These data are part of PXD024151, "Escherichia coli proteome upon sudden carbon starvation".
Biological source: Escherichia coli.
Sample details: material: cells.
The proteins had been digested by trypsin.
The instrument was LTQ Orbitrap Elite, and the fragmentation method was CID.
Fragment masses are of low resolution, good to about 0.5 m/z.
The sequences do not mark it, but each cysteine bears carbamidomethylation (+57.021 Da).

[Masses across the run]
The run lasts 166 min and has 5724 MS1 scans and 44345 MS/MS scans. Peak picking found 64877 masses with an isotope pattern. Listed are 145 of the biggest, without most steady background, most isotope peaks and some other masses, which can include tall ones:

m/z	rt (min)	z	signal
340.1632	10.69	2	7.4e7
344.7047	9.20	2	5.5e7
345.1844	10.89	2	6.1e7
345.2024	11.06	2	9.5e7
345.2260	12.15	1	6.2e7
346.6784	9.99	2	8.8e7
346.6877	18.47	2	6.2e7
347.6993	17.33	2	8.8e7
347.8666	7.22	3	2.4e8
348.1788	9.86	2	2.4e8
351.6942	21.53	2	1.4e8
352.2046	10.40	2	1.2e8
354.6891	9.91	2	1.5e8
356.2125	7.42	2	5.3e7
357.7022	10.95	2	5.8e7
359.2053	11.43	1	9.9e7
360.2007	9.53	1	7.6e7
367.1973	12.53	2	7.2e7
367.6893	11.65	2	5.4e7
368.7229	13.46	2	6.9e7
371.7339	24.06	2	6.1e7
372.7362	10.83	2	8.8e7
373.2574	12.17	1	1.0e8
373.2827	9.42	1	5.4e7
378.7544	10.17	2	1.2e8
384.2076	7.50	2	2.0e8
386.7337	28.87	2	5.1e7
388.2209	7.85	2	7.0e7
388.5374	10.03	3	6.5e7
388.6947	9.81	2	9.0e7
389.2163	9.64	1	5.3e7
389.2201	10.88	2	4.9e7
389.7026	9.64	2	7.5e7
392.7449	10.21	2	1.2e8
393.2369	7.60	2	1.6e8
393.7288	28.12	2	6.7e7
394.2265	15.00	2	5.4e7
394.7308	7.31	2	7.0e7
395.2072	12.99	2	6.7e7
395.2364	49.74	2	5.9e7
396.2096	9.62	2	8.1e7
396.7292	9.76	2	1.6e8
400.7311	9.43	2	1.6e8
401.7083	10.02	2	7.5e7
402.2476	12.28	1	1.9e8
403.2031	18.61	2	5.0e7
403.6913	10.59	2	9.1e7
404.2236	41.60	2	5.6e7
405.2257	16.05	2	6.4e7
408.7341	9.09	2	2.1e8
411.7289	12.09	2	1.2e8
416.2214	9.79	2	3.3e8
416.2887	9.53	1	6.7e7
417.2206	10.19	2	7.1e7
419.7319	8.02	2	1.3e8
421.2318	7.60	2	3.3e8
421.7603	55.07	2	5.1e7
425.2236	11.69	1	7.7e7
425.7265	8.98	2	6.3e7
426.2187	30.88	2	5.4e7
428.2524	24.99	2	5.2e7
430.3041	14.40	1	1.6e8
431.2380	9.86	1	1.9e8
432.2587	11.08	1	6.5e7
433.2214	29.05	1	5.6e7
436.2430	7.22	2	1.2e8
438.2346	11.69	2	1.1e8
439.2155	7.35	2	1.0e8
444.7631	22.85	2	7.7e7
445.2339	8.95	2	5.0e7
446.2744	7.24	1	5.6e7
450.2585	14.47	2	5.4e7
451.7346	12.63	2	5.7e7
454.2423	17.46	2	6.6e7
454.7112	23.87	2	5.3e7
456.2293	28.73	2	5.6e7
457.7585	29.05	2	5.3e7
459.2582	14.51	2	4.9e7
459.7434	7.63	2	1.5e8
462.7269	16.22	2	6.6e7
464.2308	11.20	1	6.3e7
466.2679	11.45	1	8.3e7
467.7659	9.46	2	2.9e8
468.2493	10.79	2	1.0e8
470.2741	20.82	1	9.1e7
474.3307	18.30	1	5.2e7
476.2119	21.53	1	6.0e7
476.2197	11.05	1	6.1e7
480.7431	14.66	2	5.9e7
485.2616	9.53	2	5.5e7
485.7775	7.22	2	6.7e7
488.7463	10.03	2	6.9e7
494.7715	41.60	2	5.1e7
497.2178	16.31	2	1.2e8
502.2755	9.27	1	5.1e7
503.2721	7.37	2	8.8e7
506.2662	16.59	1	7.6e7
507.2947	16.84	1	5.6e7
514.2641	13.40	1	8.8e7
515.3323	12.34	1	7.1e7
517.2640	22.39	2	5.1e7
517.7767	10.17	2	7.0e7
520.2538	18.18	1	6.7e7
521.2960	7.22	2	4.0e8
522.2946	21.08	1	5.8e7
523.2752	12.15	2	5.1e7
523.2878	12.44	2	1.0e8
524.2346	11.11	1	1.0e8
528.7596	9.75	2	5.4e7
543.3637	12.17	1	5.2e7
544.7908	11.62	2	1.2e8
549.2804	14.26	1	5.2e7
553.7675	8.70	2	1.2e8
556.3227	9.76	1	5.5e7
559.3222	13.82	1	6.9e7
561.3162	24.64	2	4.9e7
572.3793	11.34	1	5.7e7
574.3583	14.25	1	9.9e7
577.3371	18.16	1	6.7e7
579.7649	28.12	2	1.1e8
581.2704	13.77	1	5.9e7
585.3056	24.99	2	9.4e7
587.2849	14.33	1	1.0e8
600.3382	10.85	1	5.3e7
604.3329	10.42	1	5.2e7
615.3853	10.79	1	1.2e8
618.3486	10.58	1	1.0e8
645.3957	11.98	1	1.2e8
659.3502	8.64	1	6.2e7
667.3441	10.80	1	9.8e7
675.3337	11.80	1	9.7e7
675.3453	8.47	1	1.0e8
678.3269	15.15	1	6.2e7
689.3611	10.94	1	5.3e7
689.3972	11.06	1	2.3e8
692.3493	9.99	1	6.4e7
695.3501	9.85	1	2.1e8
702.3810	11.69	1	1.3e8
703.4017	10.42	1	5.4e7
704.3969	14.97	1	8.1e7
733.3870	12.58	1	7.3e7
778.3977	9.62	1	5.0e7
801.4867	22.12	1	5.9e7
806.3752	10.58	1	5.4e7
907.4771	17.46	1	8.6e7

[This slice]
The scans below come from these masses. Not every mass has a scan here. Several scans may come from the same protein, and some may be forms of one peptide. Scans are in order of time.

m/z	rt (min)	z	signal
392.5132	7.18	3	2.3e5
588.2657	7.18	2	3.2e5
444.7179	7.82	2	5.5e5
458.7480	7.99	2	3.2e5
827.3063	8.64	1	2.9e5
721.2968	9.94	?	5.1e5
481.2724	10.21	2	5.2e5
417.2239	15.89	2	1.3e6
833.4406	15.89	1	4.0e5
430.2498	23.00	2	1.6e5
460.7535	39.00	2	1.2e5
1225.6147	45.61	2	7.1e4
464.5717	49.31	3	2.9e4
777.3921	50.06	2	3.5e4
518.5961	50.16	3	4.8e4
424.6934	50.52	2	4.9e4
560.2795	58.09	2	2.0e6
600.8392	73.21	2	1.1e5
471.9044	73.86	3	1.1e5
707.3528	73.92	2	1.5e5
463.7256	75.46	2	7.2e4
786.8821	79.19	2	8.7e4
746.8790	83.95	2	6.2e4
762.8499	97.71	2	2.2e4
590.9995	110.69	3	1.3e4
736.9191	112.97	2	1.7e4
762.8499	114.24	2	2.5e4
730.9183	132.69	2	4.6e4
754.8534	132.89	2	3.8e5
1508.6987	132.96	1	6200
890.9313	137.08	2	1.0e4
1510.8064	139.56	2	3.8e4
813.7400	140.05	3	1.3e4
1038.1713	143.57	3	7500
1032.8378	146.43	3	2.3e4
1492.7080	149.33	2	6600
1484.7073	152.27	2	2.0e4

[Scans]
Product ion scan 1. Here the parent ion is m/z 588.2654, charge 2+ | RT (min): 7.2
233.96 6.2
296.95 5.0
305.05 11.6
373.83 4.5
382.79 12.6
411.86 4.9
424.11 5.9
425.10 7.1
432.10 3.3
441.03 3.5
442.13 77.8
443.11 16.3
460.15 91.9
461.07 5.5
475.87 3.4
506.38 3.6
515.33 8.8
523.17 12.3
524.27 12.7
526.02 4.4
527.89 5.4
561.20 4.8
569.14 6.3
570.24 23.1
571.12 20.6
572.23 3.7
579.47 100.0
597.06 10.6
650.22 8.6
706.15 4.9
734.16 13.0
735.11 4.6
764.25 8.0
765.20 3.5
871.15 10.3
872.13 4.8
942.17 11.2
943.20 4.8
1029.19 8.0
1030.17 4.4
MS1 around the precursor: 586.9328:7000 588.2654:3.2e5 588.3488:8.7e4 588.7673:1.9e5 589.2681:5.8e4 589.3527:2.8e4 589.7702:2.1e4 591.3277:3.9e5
Candidates:
1) [Gln->pyro-Glu]-QNADNAHHASK | 0.99
Protein: Methyl-accepting chemotaxis protein III (trg, P05704)
Ions assigned:
y2: 233.96
b3: 296.95
y3: 305.05
y7++: 382.79
b4: 411.86
y4-H2O: 424.11
y4-NH3: 425.10
y4: 442.13
y4 isotope: 443.11
b10++: 515.33
b5: 526.02
y5-H2O: 561.20
a6: 569.14
precursor-H2O++: 579.47
b6: 597.06
y6: 650.22
a7: 706.15
b7: 734.16
b7 isotope: 735.11
y7: 764.25
y7 isotope: 765.20
b8: 871.15
b8 isotope: 872.13
b9: 942.17
b9 isotope: 943.20
b10: 1029.19
b10 isotope: 1030.17

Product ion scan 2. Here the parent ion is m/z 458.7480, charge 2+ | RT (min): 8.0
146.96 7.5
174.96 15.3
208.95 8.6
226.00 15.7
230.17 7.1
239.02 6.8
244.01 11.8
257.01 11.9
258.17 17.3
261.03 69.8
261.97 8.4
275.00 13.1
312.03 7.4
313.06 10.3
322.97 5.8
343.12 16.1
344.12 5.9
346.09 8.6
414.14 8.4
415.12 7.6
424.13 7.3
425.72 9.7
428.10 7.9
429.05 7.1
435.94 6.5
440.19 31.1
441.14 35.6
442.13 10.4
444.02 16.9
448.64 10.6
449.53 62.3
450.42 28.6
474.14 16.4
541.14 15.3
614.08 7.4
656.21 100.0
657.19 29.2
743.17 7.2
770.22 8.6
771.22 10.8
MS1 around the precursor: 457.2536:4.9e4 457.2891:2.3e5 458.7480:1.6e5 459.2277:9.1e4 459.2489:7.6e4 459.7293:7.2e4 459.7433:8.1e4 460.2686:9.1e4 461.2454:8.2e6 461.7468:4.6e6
Candidates:
1) AREAIDNK | 0.95
Protein: ECF RNA polymerase sigma-E factor (rpoE, P0AGB8)
Ions assigned:
y1: 146.96
y2-NH3: 244.01
y2: 261.03
b4: 428.10
precursor-H2O++: 449.53
b5: 541.14
b6: 656.21
b6 isotope: 657.19
b7: 770.22

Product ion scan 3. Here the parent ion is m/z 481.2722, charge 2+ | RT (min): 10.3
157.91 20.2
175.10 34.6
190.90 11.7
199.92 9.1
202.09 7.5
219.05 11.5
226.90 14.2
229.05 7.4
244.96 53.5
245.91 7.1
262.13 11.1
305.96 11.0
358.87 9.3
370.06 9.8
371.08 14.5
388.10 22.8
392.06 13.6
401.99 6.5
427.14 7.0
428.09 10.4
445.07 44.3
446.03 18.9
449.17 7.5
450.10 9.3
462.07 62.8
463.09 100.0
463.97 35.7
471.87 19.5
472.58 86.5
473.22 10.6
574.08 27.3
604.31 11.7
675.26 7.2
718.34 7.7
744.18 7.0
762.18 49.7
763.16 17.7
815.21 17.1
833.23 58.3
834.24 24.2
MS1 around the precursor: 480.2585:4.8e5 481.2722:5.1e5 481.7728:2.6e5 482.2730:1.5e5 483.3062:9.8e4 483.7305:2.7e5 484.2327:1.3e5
Candidates:
1) KASATDQLK | 0.99
Protein: ATP synthase subunit b (atpF, P0ABA2)
Ions assigned:
b2: 199.92
y3-H2O: 370.06
y3-NH3: 371.08
y3: 388.10
b6: 574.08
y6: 675.26
y7-H2O: 744.18
y7: 762.18
y7 isotope: 763.16
b8: 815.21
y8: 833.23
y8 isotope: 834.24

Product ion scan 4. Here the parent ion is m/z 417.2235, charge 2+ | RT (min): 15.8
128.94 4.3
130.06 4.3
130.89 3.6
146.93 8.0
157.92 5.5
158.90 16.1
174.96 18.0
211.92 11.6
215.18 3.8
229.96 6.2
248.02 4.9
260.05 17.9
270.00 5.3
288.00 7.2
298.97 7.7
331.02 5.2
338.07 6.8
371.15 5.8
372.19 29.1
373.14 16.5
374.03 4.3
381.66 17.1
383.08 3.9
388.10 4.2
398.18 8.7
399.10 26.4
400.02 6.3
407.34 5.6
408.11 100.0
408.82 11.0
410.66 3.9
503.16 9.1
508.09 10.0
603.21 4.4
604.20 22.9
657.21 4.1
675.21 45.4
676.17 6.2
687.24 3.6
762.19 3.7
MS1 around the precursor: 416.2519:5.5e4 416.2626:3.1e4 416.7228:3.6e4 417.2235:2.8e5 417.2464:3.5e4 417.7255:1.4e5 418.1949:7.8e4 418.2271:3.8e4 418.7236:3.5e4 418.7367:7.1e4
Against scan 3, this peptide measures about 128.10 Da lighter. The peaks in common include scan 3's y3, y6 and y7. Shifted by that mass: that scan's b8 to 687.24 (b7 here).
Candidates:
1) ASATDQLK | 0.99
Protein: ATP synthase subunit b (atpF, P0ABA2)
Ions assigned:
y1-H2O: 128.94
y1: 146.93
b2: 158.90
b3-H2O: 211.92
b3: 229.96
y2: 260.05
b4: 331.02
y6++: 338.07
y3-NH3: 371.15
y7++: 381.66
y3: 388.10
precursor-H2O++: 408.11
y4: 503.16
y5: 604.20
y6-H2O: 657.21
y6: 675.21
y6 isotope: 676.17
b7: 687.24
y7: 762.19

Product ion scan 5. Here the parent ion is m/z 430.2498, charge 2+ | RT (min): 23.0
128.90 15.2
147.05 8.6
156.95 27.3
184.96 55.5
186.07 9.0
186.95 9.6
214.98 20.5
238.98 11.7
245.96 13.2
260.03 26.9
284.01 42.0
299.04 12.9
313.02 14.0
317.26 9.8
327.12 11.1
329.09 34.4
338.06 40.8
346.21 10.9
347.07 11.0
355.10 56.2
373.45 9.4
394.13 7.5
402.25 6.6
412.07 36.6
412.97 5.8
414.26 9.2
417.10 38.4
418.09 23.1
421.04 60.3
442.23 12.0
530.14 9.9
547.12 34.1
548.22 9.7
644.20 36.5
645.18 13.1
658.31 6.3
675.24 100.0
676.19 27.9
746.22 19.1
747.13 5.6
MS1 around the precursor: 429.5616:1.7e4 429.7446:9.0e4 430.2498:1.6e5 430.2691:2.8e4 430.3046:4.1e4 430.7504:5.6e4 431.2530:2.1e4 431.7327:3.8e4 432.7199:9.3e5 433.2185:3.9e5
Candidates:
1) LAQEASIK | 0.99
Protein: Methyl-accepting chemotaxis protein III (trg, P05704)
Ions assigned:
y1-H2O: 128.90
y1: 147.05
a2: 156.95
b2: 184.96
y2: 260.03
b3: 313.02
y3-H2O or y6-H2O++: 329.09
y6++: 338.06
y3: 347.07
y4: 418.09
precursor-H2O++: 421.04
b4: 442.23
y5-NH3: 530.14
y5: 547.12
y5 isotope: 548.22
y6-NH3: 658.31
y6: 675.24
y6 isotope: 676.19
y7: 746.22
y7 isotope: 747.13

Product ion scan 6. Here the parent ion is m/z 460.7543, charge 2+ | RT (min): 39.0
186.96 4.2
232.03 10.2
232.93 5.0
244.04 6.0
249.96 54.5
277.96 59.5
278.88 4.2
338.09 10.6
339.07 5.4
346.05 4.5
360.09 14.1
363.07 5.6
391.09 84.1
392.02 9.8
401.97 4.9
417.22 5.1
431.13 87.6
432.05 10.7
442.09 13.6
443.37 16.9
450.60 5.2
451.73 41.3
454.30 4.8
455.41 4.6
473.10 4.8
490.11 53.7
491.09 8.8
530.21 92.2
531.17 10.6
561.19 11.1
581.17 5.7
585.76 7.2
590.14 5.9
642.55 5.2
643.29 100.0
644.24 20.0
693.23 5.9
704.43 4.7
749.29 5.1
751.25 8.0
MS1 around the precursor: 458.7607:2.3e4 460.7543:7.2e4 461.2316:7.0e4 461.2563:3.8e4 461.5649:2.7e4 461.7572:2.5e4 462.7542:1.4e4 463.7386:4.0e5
Candidates:
1) NYLVAQGR | 0.99
Protein: ECF RNA polymerase sigma-E factor (rpoE, P0AGB8)
Ions assigned:
y2: 232.03
a2: 249.96
b2: 277.96
y3: 360.09
a3: 363.07
b3: 391.09
b3 isotope: 392.02
y4: 431.13
y4 isotope: 432.05
precursor-H2O++: 451.73
b4-NH3: 473.10
b4: 490.11
b4 isotope: 491.09
y5: 530.21
y5 isotope: 531.17
b5: 561.19
y6: 643.29
y6 isotope: 644.24

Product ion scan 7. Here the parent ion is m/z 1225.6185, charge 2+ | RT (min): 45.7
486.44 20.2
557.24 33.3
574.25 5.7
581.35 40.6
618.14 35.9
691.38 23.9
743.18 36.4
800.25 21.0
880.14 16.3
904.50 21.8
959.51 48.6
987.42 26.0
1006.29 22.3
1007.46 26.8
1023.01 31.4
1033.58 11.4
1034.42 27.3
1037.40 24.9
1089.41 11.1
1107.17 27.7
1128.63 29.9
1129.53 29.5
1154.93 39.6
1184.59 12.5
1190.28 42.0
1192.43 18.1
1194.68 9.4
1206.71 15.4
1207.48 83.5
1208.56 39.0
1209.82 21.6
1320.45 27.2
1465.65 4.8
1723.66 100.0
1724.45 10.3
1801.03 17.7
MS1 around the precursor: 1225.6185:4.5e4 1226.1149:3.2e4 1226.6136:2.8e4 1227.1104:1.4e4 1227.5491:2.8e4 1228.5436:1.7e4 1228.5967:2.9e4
Candidates: no peptide assigned

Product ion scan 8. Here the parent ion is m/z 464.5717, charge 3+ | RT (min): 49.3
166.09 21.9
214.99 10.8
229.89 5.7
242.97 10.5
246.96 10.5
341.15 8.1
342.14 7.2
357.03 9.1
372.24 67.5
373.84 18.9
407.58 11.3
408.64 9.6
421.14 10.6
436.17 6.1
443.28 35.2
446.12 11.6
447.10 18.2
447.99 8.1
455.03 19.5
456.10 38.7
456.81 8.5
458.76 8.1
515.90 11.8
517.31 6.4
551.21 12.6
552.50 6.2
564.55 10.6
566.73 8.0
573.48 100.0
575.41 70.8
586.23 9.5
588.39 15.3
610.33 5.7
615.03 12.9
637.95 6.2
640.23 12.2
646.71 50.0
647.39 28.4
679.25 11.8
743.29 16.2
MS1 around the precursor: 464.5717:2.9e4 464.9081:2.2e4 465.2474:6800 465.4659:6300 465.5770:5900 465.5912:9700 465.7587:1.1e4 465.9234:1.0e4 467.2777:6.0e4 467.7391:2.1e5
Candidates:
1) VM[Oxidation]DTLHQAGYLK | 0.99
Protein: Biopolymer transport protein ExbD (exbD, P0ABV4)
Ions assigned:
y2-NH3: 242.97
b2: 246.96
b6++: 357.03
b7++: 421.14
b8++: 456.81
precursor-H2O+++: 458.76
y9++: 515.90
y5: 551.21
b10++: 566.73
y10++: 573.48
y11-H2O++: 637.95
y11++: 646.71
y6: 679.25

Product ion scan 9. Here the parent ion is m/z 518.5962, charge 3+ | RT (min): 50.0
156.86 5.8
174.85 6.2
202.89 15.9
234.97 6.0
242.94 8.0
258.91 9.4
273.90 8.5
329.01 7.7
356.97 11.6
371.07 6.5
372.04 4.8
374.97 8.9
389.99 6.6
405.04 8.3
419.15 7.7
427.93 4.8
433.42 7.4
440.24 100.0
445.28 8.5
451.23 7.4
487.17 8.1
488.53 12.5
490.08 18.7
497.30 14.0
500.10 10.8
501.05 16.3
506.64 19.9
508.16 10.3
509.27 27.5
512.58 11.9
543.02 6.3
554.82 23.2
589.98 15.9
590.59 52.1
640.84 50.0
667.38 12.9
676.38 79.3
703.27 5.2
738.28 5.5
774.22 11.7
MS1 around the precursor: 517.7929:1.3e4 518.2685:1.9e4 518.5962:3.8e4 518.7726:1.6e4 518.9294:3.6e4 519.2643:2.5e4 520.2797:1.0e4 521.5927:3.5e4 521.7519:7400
Candidates:
1) SDATADQHQLQALR | 0.99
Protein: Uncharacterized tRNA/rRNA methyltransferase LasT (lasT, P37005)
Ions assigned:
b2: 202.89
b3: 273.90
b4-H2O: 356.97
b4: 374.97
y7++: 433.42
y12+++: 451.23
y4: 487.17
y8++: 497.30
precursor-H2O+++: 512.58
b6-H2O: 543.02
y9++: 554.82
y10++: 590.59
y11++: 640.84
y12-H2O++: 667.38
y12++: 676.38

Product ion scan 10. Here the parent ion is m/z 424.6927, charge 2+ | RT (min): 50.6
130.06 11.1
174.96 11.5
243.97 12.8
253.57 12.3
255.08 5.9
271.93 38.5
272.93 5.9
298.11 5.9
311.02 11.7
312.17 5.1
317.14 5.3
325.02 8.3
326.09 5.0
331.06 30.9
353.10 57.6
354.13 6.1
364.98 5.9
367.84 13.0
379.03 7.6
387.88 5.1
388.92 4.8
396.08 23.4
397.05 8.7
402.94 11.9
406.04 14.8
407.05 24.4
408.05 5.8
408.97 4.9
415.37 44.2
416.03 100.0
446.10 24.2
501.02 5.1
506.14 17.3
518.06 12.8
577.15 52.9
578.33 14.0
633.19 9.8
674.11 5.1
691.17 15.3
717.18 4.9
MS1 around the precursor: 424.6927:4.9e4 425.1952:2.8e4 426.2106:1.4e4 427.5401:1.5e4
Candidates:
1) ENSDDIR | 0.80
Protein: Transcriptional regulator of sorbose uptake and utilization genes (Z5619, Q8X5Y3), if the peptide is right
Ions assigned:
y1: 174.96
b2: 243.97
b3: 331.06
y3: 402.94
precursor-H2O++: 416.03
b4: 446.10
y4-NH3: 501.02
y4: 518.06
b6: 674.11

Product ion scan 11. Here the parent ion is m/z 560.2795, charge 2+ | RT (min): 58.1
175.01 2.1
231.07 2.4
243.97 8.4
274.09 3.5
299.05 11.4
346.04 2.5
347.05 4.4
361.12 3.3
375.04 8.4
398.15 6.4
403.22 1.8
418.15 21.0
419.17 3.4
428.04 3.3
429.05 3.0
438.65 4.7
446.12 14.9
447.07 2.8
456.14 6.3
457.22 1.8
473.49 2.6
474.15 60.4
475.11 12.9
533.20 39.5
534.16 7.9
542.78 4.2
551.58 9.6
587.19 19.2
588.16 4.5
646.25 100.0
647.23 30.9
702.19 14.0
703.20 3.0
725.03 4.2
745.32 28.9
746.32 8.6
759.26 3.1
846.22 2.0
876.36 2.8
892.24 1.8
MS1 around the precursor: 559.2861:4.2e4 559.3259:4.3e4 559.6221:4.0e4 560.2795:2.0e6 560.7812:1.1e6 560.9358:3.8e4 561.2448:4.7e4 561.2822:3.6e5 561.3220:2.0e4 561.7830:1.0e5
Candidates:
1) AGDMVIDGSVR | 0.99
Protein: ATP synthase subunit delta (atpH, P0ABA5)
Ions assigned:
y1: 175.01
b3: 243.97
y2: 274.09
a4: 347.05
y3: 361.12
b4: 375.04
y4: 418.15
y4 isotope: 419.17
y8++: 438.65
a5: 446.12
b5-H2O: 456.14
b5-H2O isotope: 457.22
b5: 474.15
b5 isotope: 475.11
y5: 533.20
y5 isotope: 534.16
b6: 587.19
b6 isotope: 588.16
y6: 646.25
y6 isotope: 647.23
b7: 702.19
b7 isotope: 703.20
y7: 745.32
y7 isotope: 746.32
b8: 759.26
b9: 846.22
y8: 876.36

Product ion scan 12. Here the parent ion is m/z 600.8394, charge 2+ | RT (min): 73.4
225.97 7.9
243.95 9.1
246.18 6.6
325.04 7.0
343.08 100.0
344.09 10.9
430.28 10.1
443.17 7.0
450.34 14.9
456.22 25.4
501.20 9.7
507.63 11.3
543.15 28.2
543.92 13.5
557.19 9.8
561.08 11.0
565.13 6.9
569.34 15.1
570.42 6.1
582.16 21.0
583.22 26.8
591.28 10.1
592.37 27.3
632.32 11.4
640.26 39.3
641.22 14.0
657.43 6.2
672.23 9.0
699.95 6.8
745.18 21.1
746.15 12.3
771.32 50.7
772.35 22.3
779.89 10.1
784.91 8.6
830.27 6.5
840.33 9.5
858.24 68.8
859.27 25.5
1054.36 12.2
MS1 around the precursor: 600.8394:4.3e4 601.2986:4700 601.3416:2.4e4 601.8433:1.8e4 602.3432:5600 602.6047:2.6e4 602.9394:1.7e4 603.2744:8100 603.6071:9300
Candidates:
1) DADKMALIPVK | 0.99
Protein: Lipoyl synthase (lipA, P60718)
Ions assigned:
y2: 246.18
y3-H2O: 325.04
y3: 343.08
y8++: 450.34
y4: 456.22
y9++: 507.63
y10++ or b5-H2O: 543.15
b5: 561.08
y5: 569.34
y5 isotope: 570.42
y6: 640.26
y6 isotope: 641.22
b7: 745.18
b7 isotope: 746.15
y7: 771.32
y7 isotope: 772.35
a8: 830.27
b8-H2O: 840.33
b8: 858.24
b8 isotope: 859.27
b10: 1054.36

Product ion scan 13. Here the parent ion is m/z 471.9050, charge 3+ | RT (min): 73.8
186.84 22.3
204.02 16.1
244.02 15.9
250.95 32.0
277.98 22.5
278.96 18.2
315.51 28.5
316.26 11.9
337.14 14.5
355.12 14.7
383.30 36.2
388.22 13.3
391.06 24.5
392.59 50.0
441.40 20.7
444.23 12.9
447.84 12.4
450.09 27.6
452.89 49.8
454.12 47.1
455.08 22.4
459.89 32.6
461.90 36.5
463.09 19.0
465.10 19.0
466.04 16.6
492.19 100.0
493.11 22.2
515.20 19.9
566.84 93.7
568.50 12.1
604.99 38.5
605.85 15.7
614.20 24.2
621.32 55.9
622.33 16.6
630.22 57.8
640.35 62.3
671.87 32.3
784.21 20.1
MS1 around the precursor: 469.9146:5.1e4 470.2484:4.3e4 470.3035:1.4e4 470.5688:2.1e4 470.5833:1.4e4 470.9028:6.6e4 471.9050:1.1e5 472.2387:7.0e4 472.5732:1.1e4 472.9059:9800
Candidates:
1) ADKTVDYETLMK | 0.99
Protein: Biopolymer transport protein ExbD (exbD, P0ABV4)
Ions assigned:
b2: 186.84
y2: 277.98
b6++: 315.51
b7-H2O++ or a4: 388.22
y3: 391.06
y6++: 392.59
y7++: 450.09
b8++: 461.90
y4: 492.19
y4 isotope: 493.11
b5: 515.20
y10++: 614.20
y5: 621.32
y5 isotope: 622.33
b6: 630.22
y11++: 671.87
y6: 784.21

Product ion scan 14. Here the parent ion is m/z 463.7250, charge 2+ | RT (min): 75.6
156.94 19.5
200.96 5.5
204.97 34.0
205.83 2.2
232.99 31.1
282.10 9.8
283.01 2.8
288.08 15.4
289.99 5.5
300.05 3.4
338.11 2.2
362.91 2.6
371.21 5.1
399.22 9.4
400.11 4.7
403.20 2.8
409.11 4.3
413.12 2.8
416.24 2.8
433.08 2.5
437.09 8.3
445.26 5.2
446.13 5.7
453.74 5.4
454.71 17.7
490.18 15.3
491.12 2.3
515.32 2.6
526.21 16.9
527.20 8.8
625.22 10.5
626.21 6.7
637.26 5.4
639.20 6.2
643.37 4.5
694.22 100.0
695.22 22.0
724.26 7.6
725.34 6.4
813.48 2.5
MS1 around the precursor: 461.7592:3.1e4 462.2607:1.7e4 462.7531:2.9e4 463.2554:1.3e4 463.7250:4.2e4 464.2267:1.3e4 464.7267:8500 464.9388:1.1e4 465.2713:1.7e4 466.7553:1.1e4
Candidates:
1) TMGFSDLR | 0.99
Protein: Uncharacterized tRNA/rRNA methyltransferase LasT (lasT, P37005)
Ions assigned:
y1-H2O: 156.94
a2: 204.97
b2: 232.99
y2: 288.08
b3: 289.99
y3: 403.20
a4: 409.11
y7++: 413.12
b4: 437.09
precursor-H2O++: 454.71
y4: 490.18
y4 isotope: 491.12
y5: 637.26
b6: 639.20
y6: 694.22
y6 isotope: 695.22
a7: 724.26

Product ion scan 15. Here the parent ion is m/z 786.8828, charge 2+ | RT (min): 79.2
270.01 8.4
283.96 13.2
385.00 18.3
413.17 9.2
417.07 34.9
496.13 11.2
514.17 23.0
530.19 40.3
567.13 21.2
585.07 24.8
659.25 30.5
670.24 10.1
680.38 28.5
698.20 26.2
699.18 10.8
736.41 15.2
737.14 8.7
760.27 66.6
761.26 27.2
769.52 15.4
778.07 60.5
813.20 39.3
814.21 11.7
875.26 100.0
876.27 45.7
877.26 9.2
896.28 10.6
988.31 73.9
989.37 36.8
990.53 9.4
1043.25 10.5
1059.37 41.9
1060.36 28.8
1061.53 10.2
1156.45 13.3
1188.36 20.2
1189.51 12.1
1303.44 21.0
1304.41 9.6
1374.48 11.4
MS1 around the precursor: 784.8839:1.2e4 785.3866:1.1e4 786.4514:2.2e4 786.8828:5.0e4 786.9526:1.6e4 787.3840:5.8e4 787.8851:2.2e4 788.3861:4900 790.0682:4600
Candidates:
1) TPADEALDTELNQR | 0.99
Protein: Methyl-accepting chemotaxis protein III (trg, P05704)
Ions assigned:
b3: 270.01
b4: 385.00
y3: 417.07
b5-H2O: 496.13
b5: 514.17
y4: 530.19
b6-H2O: 567.13
b6: 585.07
y5: 659.25
b7: 698.20
b7 isotope: 699.18
y13++: 736.41
y6: 760.27
y6 isotope: 761.26
precursor-H2O++: 778.07
b8: 813.20
b8 isotope: 814.21
y7: 875.26
y7 isotope: 876.27
b9-H2O: 896.28
y8: 988.31
y8 isotope: 989.37
b10: 1043.25
y9: 1059.37
y9 isotope: 1060.36
b11: 1156.45
y10: 1188.36
y10 isotope: 1189.51
y11: 1303.44
y11 isotope: 1304.41
y12: 1374.48

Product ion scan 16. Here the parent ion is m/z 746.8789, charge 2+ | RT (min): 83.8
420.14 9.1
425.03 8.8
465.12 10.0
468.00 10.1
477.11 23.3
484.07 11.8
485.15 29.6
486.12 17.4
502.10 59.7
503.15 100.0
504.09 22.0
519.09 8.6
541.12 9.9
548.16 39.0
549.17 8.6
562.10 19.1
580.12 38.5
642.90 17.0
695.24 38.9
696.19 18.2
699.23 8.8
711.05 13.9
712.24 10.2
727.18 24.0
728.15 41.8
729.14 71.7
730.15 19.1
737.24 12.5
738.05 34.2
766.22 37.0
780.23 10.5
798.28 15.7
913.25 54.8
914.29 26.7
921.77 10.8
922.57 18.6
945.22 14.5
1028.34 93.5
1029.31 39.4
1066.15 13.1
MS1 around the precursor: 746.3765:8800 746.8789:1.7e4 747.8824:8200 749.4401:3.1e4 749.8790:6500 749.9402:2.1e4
Candidates:
1) [Gln->pyro-Glu]-QPAGKDFAFAGSSVK | 0.99
Protein: Lysine/arginine/ornithine-binding periplasmic protein (argT, P09551)
Ions assigned:
y4: 420.14
b5: 465.12
y5: 477.11
y6: 548.16
y6 isotope: 549.17
b6-H2O: 562.10
b6: 580.12
y13++: 642.90
y7: 695.24
y7 isotope: 696.19
a7: 699.23
b7: 727.18
precursor-H2O++: 738.05
y8: 766.22
b8-H2O: 780.23
b8: 798.28
y9: 913.25
y9 isotope: 914.29
b9: 945.22
y10: 1028.34
y10 isotope: 1029.31

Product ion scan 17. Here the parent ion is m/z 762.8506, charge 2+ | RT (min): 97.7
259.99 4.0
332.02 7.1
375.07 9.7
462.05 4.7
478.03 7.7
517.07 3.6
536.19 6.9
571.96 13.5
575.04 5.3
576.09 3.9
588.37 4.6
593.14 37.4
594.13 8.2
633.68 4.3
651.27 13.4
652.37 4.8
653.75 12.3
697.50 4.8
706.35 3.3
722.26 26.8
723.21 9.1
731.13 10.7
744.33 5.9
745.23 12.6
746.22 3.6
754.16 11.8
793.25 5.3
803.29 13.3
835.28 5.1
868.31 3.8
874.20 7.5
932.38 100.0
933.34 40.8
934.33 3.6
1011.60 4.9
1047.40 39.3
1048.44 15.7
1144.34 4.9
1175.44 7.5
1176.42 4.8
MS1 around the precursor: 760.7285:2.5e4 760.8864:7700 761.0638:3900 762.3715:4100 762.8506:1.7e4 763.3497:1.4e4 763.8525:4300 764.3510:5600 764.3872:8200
Candidates:
1) MSMQDPIADM[Oxidation]LTR | 0.99
Protein: Small ribosomal subunit protein uS8 (rpsH, P0A7W9)
Ions assigned:
b3-H2O: 332.02
b4: 478.03
y4: 536.19
b5-H2O: 575.04
y10++: 588.37
b5: 593.14
b5 isotope: 594.13
y5: 651.27
y5 isotope: 652.37
y11++: 653.75
y6: 722.26
y6 isotope: 723.21
b7: 803.29
y7: 835.28
b8: 874.20
y8: 932.38
y8 isotope: 933.34
y9: 1047.40
y9 isotope: 1048.44
y10: 1175.44
y10 isotope: 1176.42

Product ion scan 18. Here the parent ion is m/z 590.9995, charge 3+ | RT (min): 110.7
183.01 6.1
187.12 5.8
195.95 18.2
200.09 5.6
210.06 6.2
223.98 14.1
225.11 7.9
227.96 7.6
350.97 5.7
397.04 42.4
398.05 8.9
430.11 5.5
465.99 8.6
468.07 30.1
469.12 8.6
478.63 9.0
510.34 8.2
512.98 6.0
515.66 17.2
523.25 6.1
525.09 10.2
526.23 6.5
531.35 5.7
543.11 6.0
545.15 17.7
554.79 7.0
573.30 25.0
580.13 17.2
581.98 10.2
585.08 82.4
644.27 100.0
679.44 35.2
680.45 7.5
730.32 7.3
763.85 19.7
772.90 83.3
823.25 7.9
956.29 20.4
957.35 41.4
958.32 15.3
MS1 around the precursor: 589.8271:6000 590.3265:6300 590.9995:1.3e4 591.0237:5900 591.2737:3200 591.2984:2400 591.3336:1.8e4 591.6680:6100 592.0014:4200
Candidates:
1) QVWAGAIDTVGDKVLAK | 0.99
Protein: Probable acrylyl-CoA reductase AcuI (acuI, P26646)
Ions assigned:
b2-H2O: 210.06
b2: 227.96
y4: 430.11
y9++: 465.99
y15+++: 515.66
y10++: 523.25
y11++: 580.13
precursor-H2O+++: 585.08
y13++: 644.27
y14++: 679.44
y7: 730.32
y15++: 772.90

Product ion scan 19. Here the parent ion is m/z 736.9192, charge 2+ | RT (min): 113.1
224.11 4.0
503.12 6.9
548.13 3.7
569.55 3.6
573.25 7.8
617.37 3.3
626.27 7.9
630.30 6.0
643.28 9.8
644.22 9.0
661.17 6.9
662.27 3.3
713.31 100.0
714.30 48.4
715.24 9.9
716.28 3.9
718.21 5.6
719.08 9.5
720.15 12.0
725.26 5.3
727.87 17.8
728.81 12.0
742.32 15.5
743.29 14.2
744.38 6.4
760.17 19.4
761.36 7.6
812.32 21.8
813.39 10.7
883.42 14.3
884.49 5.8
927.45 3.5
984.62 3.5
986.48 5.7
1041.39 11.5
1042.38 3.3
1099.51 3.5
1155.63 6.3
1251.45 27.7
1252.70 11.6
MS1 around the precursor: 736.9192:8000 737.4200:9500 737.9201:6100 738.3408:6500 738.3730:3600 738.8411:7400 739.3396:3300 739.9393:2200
Candidates:
1) GFINGTAVPLSQLR | 0.99
Protein: DNA repair protein RecN (recN, P05824)
Ions assigned:
y4: 503.12
b6-NH3: 573.25
b7-H2O: 643.28
b7: 661.17
b7 isotope: 662.27
y6: 713.31
y6 isotope: 714.30
precursor-H2O++: 727.87
b8-H2O: 742.32
b8: 760.17
b8 isotope: 761.36
y7: 812.32
y7 isotope: 813.39
y8: 883.42
y8 isotope: 884.49
y10: 1041.39
y10 isotope: 1042.38
y11: 1155.63

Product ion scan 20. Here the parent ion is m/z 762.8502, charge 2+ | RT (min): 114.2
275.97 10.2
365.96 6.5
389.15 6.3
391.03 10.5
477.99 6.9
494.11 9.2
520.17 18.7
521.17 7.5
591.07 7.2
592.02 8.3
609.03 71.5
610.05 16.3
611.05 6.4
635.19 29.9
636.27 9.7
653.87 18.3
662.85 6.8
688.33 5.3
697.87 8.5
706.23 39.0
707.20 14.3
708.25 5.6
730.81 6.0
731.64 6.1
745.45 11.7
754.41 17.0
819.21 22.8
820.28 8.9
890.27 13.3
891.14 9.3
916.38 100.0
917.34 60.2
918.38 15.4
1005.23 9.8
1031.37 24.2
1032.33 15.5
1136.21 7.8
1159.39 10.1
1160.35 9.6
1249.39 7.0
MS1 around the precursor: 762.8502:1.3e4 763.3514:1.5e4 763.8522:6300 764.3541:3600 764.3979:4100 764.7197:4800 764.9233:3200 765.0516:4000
Candidates:
1) MSM[Oxidation]QDPIADMLTR | 0.85
2) M[Oxidation]SMQDPIADMLTR | 0.15
Protein: Small ribosomal subunit protein uS8 (rpsH, P0A7W9)
Ions assigned (top candidate):
y2: 275.97
b3: 365.96
y3: 389.15
b4: 494.11
y4: 520.17
y4 isotope: 521.17
b5-H2O: 591.07
b5-NH3: 592.02
b5: 609.03
b5 isotope: 610.05
y5: 635.19
y5 isotope: 636.27
y11++: 653.87
y6: 706.23
y6 isotope: 707.20
b7: 819.21
b7 isotope: 820.28
b8: 890.27
b8 isotope: 891.14
y8: 916.38
y8 isotope: 917.34
b9: 1005.23
y9: 1031.37
y9 isotope: 1032.33
b10: 1136.21
y10: 1159.39
b11: 1249.39

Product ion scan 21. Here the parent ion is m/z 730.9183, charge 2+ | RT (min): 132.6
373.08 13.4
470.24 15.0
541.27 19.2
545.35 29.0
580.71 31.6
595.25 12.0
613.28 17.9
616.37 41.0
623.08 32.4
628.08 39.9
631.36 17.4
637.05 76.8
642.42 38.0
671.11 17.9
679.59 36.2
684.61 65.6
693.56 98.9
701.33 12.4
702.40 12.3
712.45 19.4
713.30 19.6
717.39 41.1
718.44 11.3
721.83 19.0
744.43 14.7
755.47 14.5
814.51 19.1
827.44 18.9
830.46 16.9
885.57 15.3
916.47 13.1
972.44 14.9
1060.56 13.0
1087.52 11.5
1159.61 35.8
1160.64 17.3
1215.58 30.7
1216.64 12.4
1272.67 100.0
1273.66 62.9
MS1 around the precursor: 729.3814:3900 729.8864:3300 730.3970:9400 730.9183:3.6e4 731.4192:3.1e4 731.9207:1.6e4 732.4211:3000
Candidates:
1) LSSLTELTAKDLLG | 0.99
Protein: Hexitol phosphatase B (hxpB, Q7ADF8)
Ions assigned:
y5: 545.35
b6-H2O: 613.28
y6: 616.37
b6: 631.36
b12++: 637.05
b13++: 693.56
y7: 717.39
y7 isotope: 718.44
precursor-H2O++: 721.83
b7: 744.43
b8-H2O: 827.44
y8: 830.46
b9: 916.47
y10: 1060.56
b11: 1159.61
b11 isotope: 1160.64
b12: 1272.67
b12 isotope: 1273.66

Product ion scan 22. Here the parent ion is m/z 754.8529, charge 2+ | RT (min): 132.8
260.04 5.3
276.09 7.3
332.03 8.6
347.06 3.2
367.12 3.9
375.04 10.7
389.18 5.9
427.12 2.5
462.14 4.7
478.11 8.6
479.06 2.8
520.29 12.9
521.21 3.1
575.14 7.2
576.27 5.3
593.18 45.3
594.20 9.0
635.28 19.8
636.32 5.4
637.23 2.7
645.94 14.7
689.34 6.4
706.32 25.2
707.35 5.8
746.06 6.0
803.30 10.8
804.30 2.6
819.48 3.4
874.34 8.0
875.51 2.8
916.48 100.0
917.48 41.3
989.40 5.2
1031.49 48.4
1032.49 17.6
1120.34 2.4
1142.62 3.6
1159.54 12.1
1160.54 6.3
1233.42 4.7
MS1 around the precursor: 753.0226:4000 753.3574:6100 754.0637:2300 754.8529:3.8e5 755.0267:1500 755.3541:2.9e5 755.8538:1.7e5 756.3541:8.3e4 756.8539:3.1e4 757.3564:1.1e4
Relative to scan 20, the neutral mass is about 15.99 Da lighter. Shared peaks include scan 20's y2, y3, y4, y5, y6, y8, y9 and y10. Moved by the same mass: that scan's b4 to 478.11, b5 to 593.18, b7 to 803.30, b8 to 874.34, b9 to 989.40.
Candidates:
1) MSMQDPIADMLTR | 0.99
Protein: Small ribosomal subunit protein uS8 (rpsH, P0A7W9)
Ions assigned:
y2: 276.09
b3-H2O: 332.03
y3: 389.18
b4: 478.11
b4 isotope: 479.06
y4: 520.29
y4 isotope: 521.21
b5-H2O: 575.14
b5: 593.18
b5 isotope: 594.20
y5: 635.28
y5 isotope: 636.32
y11++: 645.94
y6: 706.32
y6 isotope: 707.35
b7: 803.30
b7 isotope: 804.30
y7: 819.48
b8: 874.34
b8 isotope: 875.51
y8: 916.48
y8 isotope: 917.48
b9: 989.40
y9: 1031.49
y9 isotope: 1032.49
b10: 1120.34
y10-NH3: 1142.62
y10: 1159.54
y10 isotope: 1160.54
b11: 1233.42

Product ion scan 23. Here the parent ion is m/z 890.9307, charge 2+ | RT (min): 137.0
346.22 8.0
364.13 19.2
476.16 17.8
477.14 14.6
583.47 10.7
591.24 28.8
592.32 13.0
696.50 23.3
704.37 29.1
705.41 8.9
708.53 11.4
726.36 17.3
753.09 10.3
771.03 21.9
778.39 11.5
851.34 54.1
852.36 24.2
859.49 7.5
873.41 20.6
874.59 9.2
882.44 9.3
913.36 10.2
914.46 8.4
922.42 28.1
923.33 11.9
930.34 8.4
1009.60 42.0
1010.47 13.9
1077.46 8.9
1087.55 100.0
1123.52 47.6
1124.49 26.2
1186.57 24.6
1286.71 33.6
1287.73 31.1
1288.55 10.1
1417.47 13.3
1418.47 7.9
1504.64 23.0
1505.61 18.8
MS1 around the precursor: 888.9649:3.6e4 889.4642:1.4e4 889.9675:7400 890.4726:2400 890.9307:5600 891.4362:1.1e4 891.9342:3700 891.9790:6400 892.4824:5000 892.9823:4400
Candidates:
1) LYSMYNSAFLDDLTK | 0.99
Protein: Probable diguanylate cyclase DgcI (dgcI, Q8X6V3)
Ions assigned:
b3-H2O: 346.22
b3: 364.13
y4: 476.16
y5: 591.24
y5 isotope: 592.32
y6: 704.37
y6 isotope: 705.41
y13++: 753.09
y7: 851.34
y7 isotope: 852.36
b7: 859.49
b8-NH3: 913.36
y8: 922.42
y8 isotope: 923.33
b8: 930.34
y9: 1009.60
y9 isotope: 1010.47
b9: 1077.46
y10: 1123.52
y10 isotope: 1124.49
y11: 1286.71
y11 isotope: 1287.73
y12: 1417.47
y12 isotope: 1418.47
y13: 1504.64
y13 isotope: 1505.61

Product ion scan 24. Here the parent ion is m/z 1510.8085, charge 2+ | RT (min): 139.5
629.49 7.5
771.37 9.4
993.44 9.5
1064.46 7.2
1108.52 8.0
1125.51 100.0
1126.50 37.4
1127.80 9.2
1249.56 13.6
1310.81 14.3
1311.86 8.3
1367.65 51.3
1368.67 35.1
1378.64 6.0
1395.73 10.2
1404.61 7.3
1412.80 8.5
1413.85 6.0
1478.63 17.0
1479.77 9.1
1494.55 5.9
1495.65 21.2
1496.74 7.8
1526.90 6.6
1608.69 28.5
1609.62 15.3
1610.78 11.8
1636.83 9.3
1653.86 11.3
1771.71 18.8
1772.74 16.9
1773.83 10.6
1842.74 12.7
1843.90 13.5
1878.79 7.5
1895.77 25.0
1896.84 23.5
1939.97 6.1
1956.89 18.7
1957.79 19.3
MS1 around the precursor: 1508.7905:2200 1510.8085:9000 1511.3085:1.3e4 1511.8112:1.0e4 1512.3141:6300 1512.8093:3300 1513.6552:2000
Candidates:
1) TNPVLQLNLANAYLQGGQPQEAANILNR | 0.90
Protein: Beta-barrel assembly-enhancing protease (bepA, Q8XAD2)
Ions assigned:
y7: 771.37
b9: 993.44
b10: 1064.46
y10-NH3: 1108.52
y10: 1125.51
y10 isotope: 1126.50
b12: 1249.56
y13: 1367.65
y13 isotope: 1368.67
b13-NH3: 1395.73
b13: 1412.80
b13 isotope: 1413.85
y14-NH3: 1478.63
y14-NH3 isotope: 1479.77
y14: 1495.65
y14 isotope: 1496.74
y15: 1608.69
y15 isotope: 1609.62
b15-NH3: 1636.83
b15: 1653.86
y16: 1771.71
y16 isotope: 1772.74
y17: 1842.74
y17 isotope: 1843.90
b18-NH3: 1878.79
b18: 1895.77
b18 isotope: 1896.84
y18-NH3: 1939.97
y18: 1956.89
y18 isotope: 1957.79

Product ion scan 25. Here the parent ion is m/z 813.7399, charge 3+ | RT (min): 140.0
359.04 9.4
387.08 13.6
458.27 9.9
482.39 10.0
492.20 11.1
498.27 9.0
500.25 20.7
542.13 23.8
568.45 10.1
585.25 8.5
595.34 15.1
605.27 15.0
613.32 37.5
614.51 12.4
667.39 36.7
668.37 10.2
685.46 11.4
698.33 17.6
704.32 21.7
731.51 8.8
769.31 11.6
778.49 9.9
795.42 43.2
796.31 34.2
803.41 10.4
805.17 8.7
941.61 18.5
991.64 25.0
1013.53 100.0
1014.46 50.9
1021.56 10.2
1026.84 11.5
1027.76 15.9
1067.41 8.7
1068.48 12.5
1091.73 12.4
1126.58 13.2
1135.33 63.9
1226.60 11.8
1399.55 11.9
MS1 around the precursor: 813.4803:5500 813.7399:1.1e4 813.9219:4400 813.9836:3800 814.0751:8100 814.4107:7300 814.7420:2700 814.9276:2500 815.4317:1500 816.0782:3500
Candidates:
1) AVSEATAEVDVISAAALSEQQLAK and a calcium ion in place of two protons (+37.947 Da), position not fixed by the fragments | 0.30
Protein: ATP synthase subunit delta (atpH, P0ABA5), if the peptide is right
Ions assigned:
y6++ or a4: 359.04
b4: 387.08
b5: 458.27
y6-H2O: 698.33
y7: 803.41
y19++: 991.64
y20++: 1026.84
y21++: 1091.73
y22++: 1135.33

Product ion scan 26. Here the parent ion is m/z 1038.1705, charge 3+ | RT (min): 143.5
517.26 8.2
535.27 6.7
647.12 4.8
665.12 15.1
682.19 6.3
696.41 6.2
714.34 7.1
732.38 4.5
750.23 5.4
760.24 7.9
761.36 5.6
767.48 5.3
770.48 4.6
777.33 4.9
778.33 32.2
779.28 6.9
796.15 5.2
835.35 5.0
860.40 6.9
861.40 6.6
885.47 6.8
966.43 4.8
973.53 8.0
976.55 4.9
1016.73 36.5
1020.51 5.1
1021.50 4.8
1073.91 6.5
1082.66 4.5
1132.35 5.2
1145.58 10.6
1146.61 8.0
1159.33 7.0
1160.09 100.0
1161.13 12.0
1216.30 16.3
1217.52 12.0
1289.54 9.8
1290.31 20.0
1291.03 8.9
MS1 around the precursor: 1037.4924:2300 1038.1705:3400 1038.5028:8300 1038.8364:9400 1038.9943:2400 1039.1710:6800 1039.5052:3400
Candidates:
1) ADNSM[Oxidation]FIGNDPVTDETMITALNALTEGKK | 0.90
Protein: Biopolymer transport protein ExbD (exbD, P0ABV4)
Ions assigned:
b5-H2O: 517.26
b5: 535.27
b6-NH3: 665.12
b6: 682.19
b7-H2O: 777.33
b7-NH3: 778.33
b7-NH3 isotope: 779.28
b8-NH3: 835.35
y8: 860.40
b9: 966.43
y9: 973.53
y19++: 1016.73
y20++: 1073.91
y11: 1145.58
y11 isotope: 1146.61
y23++: 1216.30
y24++: 1289.54

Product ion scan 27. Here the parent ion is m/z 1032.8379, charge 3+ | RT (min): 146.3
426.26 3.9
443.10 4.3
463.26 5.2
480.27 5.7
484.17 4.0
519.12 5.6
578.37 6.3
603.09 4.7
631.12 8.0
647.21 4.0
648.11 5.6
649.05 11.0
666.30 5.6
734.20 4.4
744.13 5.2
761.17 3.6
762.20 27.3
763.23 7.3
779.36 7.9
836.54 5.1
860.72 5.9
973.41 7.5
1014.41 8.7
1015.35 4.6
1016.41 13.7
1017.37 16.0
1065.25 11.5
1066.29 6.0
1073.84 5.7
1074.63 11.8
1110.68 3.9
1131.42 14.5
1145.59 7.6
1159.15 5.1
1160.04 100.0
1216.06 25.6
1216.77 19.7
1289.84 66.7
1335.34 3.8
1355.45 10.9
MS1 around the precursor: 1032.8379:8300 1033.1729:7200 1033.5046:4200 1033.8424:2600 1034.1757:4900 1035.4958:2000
Relative to scan 26, the neutral mass is about 16.00 Da lighter. The peaks in common include that scan's y9, y11, y19++, y23++ and y24++. Moved by the same mass: that scan's b5 to 519.12, b6 to 666.30.
Candidates:
1) ADNSMFIGNDPVTDETMITALNALTEGKK | 0.90
Protein: Biopolymer transport protein ExbD (exbD, P0ABV4)
Ions assigned:
b5: 519.12
b6-NH3: 649.05
b6: 666.30
b7-NH3: 762.20
b7-NH3 isotope: 763.23
b7: 779.36
b8: 836.54
y9: 973.41
y19++: 1016.41
b10 or y20-H2O++: 1065.25
y21++: 1131.42
y11: 1145.59
y22++: 1160.04
y23++: 1216.06
y24++: 1289.84
y25++: 1355.45

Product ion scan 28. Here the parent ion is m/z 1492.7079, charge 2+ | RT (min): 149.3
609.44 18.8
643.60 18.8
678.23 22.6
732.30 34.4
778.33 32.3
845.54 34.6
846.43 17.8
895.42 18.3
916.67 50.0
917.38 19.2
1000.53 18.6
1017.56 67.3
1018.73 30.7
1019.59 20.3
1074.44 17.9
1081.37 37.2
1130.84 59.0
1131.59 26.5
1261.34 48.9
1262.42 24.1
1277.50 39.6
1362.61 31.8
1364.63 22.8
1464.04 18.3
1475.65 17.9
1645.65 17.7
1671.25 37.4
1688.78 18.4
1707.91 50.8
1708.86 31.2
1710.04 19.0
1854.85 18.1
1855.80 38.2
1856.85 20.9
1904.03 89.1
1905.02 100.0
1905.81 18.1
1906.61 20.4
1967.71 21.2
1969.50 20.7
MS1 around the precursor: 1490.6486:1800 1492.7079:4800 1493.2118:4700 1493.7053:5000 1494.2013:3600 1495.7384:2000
Against scan 26, the neutral mass is about 128.09 Da lighter. Shifted by that mass: scan 26's y8 to 732.30 (y7 here), y9 to 845.54 (y8 here), y11 to 1017.56 (y10 here).
Candidates:
1) ADNSM[Oxidation]FIGNDPVTDETMITALNALTEGK | 0.90
Protein: Biopolymer transport protein ExbD (exbD, P0ABV4)
Ions assigned:
y7: 732.30
b7-NH3: 778.33
y8: 845.54
y8 isotope: 846.43
y9: 916.67
y10-NH3: 1000.53
y10: 1017.56
y10 isotope: 1018.73
b10: 1081.37
y11: 1130.84
b12: 1277.50
y13: 1362.61
b14-H2O: 1475.65
y16: 1707.91
y16 isotope: 1708.86
b17: 1854.85
y18: 1904.03
y18 isotope: 1905.02
b18: 1967.71

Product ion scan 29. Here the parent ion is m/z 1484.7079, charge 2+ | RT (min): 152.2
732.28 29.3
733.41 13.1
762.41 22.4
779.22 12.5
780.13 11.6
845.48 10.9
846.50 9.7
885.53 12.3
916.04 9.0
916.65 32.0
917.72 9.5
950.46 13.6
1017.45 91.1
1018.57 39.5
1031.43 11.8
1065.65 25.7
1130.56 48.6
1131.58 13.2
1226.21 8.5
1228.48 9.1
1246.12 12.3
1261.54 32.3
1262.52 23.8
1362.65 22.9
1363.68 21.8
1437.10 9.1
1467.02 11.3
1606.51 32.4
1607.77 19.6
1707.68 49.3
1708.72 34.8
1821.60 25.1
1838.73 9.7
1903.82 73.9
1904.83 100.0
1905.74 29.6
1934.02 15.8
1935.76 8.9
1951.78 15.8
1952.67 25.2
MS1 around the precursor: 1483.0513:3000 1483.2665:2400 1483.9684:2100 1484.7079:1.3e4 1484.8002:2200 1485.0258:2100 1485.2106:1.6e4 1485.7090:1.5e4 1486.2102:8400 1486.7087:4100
Compared with scan 28, the neutral mass is about 16.00 Da lighter. The peaks in common include that scan's y7, y8, y9, y10, y11 and y18. Shifted by that mass: that scan's b17 to 1838.73, b18 to 1951.78.
Candidates:
1) ADNSMFIGNDPVTDETMITALNALTEGK | 0.90
Protein: Biopolymer transport protein ExbD (exbD, P0ABV4)
Ions assigned:
y7: 732.28
y7 isotope: 733.41
b7-NH3: 762.41
b7: 779.22
y8: 845.48
y9: 916.65
y9 isotope: 917.72
b9: 950.46
y10: 1017.45
y10 isotope: 1018.57
y11: 1130.56
y11 isotope: 1131.58
y12 or b12: 1261.54
y13 or b13: 1362.65
b15 or y15: 1606.51
y16 or b16: 1707.68
b17-NH3: 1821.60
b17: 1838.73
y18: 1903.82
y18 isotope: 1904.83
b18: 1951.78

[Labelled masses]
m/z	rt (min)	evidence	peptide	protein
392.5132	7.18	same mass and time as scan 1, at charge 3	[Gln->pyro-Glu]-QNADNAHHASK	trg
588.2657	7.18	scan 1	[Gln->pyro-Glu]-QNADNAHHASK	trg
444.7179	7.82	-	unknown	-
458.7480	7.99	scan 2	AREAIDNK	rpoE
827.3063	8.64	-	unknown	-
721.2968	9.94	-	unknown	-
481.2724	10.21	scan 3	KASATDQLK	atpF
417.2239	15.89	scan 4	ASATDQLK	atpF
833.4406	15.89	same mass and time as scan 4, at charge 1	ASATDQLK	atpF
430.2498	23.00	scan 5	LAQEASIK	trg
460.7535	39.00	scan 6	NYLVAQGR	rpoE
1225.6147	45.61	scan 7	unknown	-
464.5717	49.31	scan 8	VM[Oxidation]DTLHQAGYLK	exbD
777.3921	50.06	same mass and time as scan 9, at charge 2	SDATADQHQLQALR	lasT
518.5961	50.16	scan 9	SDATADQHQLQALR	lasT
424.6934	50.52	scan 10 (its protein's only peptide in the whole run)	ENSDDIR (uncertain)	Transcriptional regulator of sorbose uptake and utilization genes (Q8X5Y3), if the peptide is right (rests on one peptide)
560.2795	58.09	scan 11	AGDMVIDGSVR	atpH
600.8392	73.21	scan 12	DADKMALIPVK	lipA
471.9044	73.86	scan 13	ADKTVDYETLMK	exbD
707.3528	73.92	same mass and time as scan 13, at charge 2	ADKTVDYETLMK	exbD
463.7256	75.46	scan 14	TMGFSDLR	lasT
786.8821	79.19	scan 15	TPADEALDTELNQR	trg
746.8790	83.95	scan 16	[Gln->pyro-Glu]-QPAGKDFAFAGSSVK	argT
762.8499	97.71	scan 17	MSMQDPIADM[Oxidation]LTR	rpsH
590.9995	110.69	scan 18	QVWAGAIDTVGDKVLAK	acuI
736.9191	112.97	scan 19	GFINGTAVPLSQLR	recN
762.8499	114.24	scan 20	MSM[Oxidation]QDPIADMLTR (site uncertain)	rpsH
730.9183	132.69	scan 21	LSSLTELTAKDLLG	hxpB
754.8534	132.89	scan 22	MSMQDPIADMLTR	rpsH
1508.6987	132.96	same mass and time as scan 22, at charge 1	MSMQDPIADMLTR	rpsH
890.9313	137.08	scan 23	LYSMYNSAFLDDLTK	dgcI
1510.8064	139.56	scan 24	TNPVLQLNLANAYLQGGQPQEAANILNR	bepA
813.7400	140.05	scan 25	AVSEATAEVDVISAAALSEQQLAK + a calcium ion in place of two protons (+37.947 Da) (site open) (only a guess)	atpH, if the peptide is right
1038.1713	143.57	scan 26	ADNSM[Oxidation]FIGNDPVTDETMITALNALTEGKK	exbD
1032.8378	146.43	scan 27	ADNSMFIGNDPVTDETMITALNALTEGKK	exbD
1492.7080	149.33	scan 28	ADNSM[Oxidation]FIGNDPVTDETMITALNALTEGK	exbD
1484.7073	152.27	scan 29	ADNSMFIGNDPVTDETMITALNALTEGK	exbD

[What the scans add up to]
- Scans 1, 5 and 15: 3 peptides of Methyl-accepting chemotaxis protein III (trg, P05704). These scans cover residues 120-133 and 326-344 of its 546 residues.
- Scans 2 and 6: 2 peptides of ECF RNA polymerase sigma-E factor (rpoE, P0AGB8). These scans cover residues 84-91 and 177-184 of its 191 residues.
- Scans 3 and 4: 2 peptides of ATP synthase subunit b (atpF, P0ABA2). These scans cover residues 58-66 of its 156 residues.
- Scans 8, 13, 26, 27, 28 and 29: 4 peptides of Biopolymer transport protein ExbD (exbD, P0ABV4). These scans cover residues 70-98 and 106-129 of its 141 residues.
- Scans 9 and 14: 2 peptides of Uncharacterized tRNA/rRNA methyltransferase LasT (lasT, P37005). These scans cover residues 25-32 and 165-178 of its 228 residues.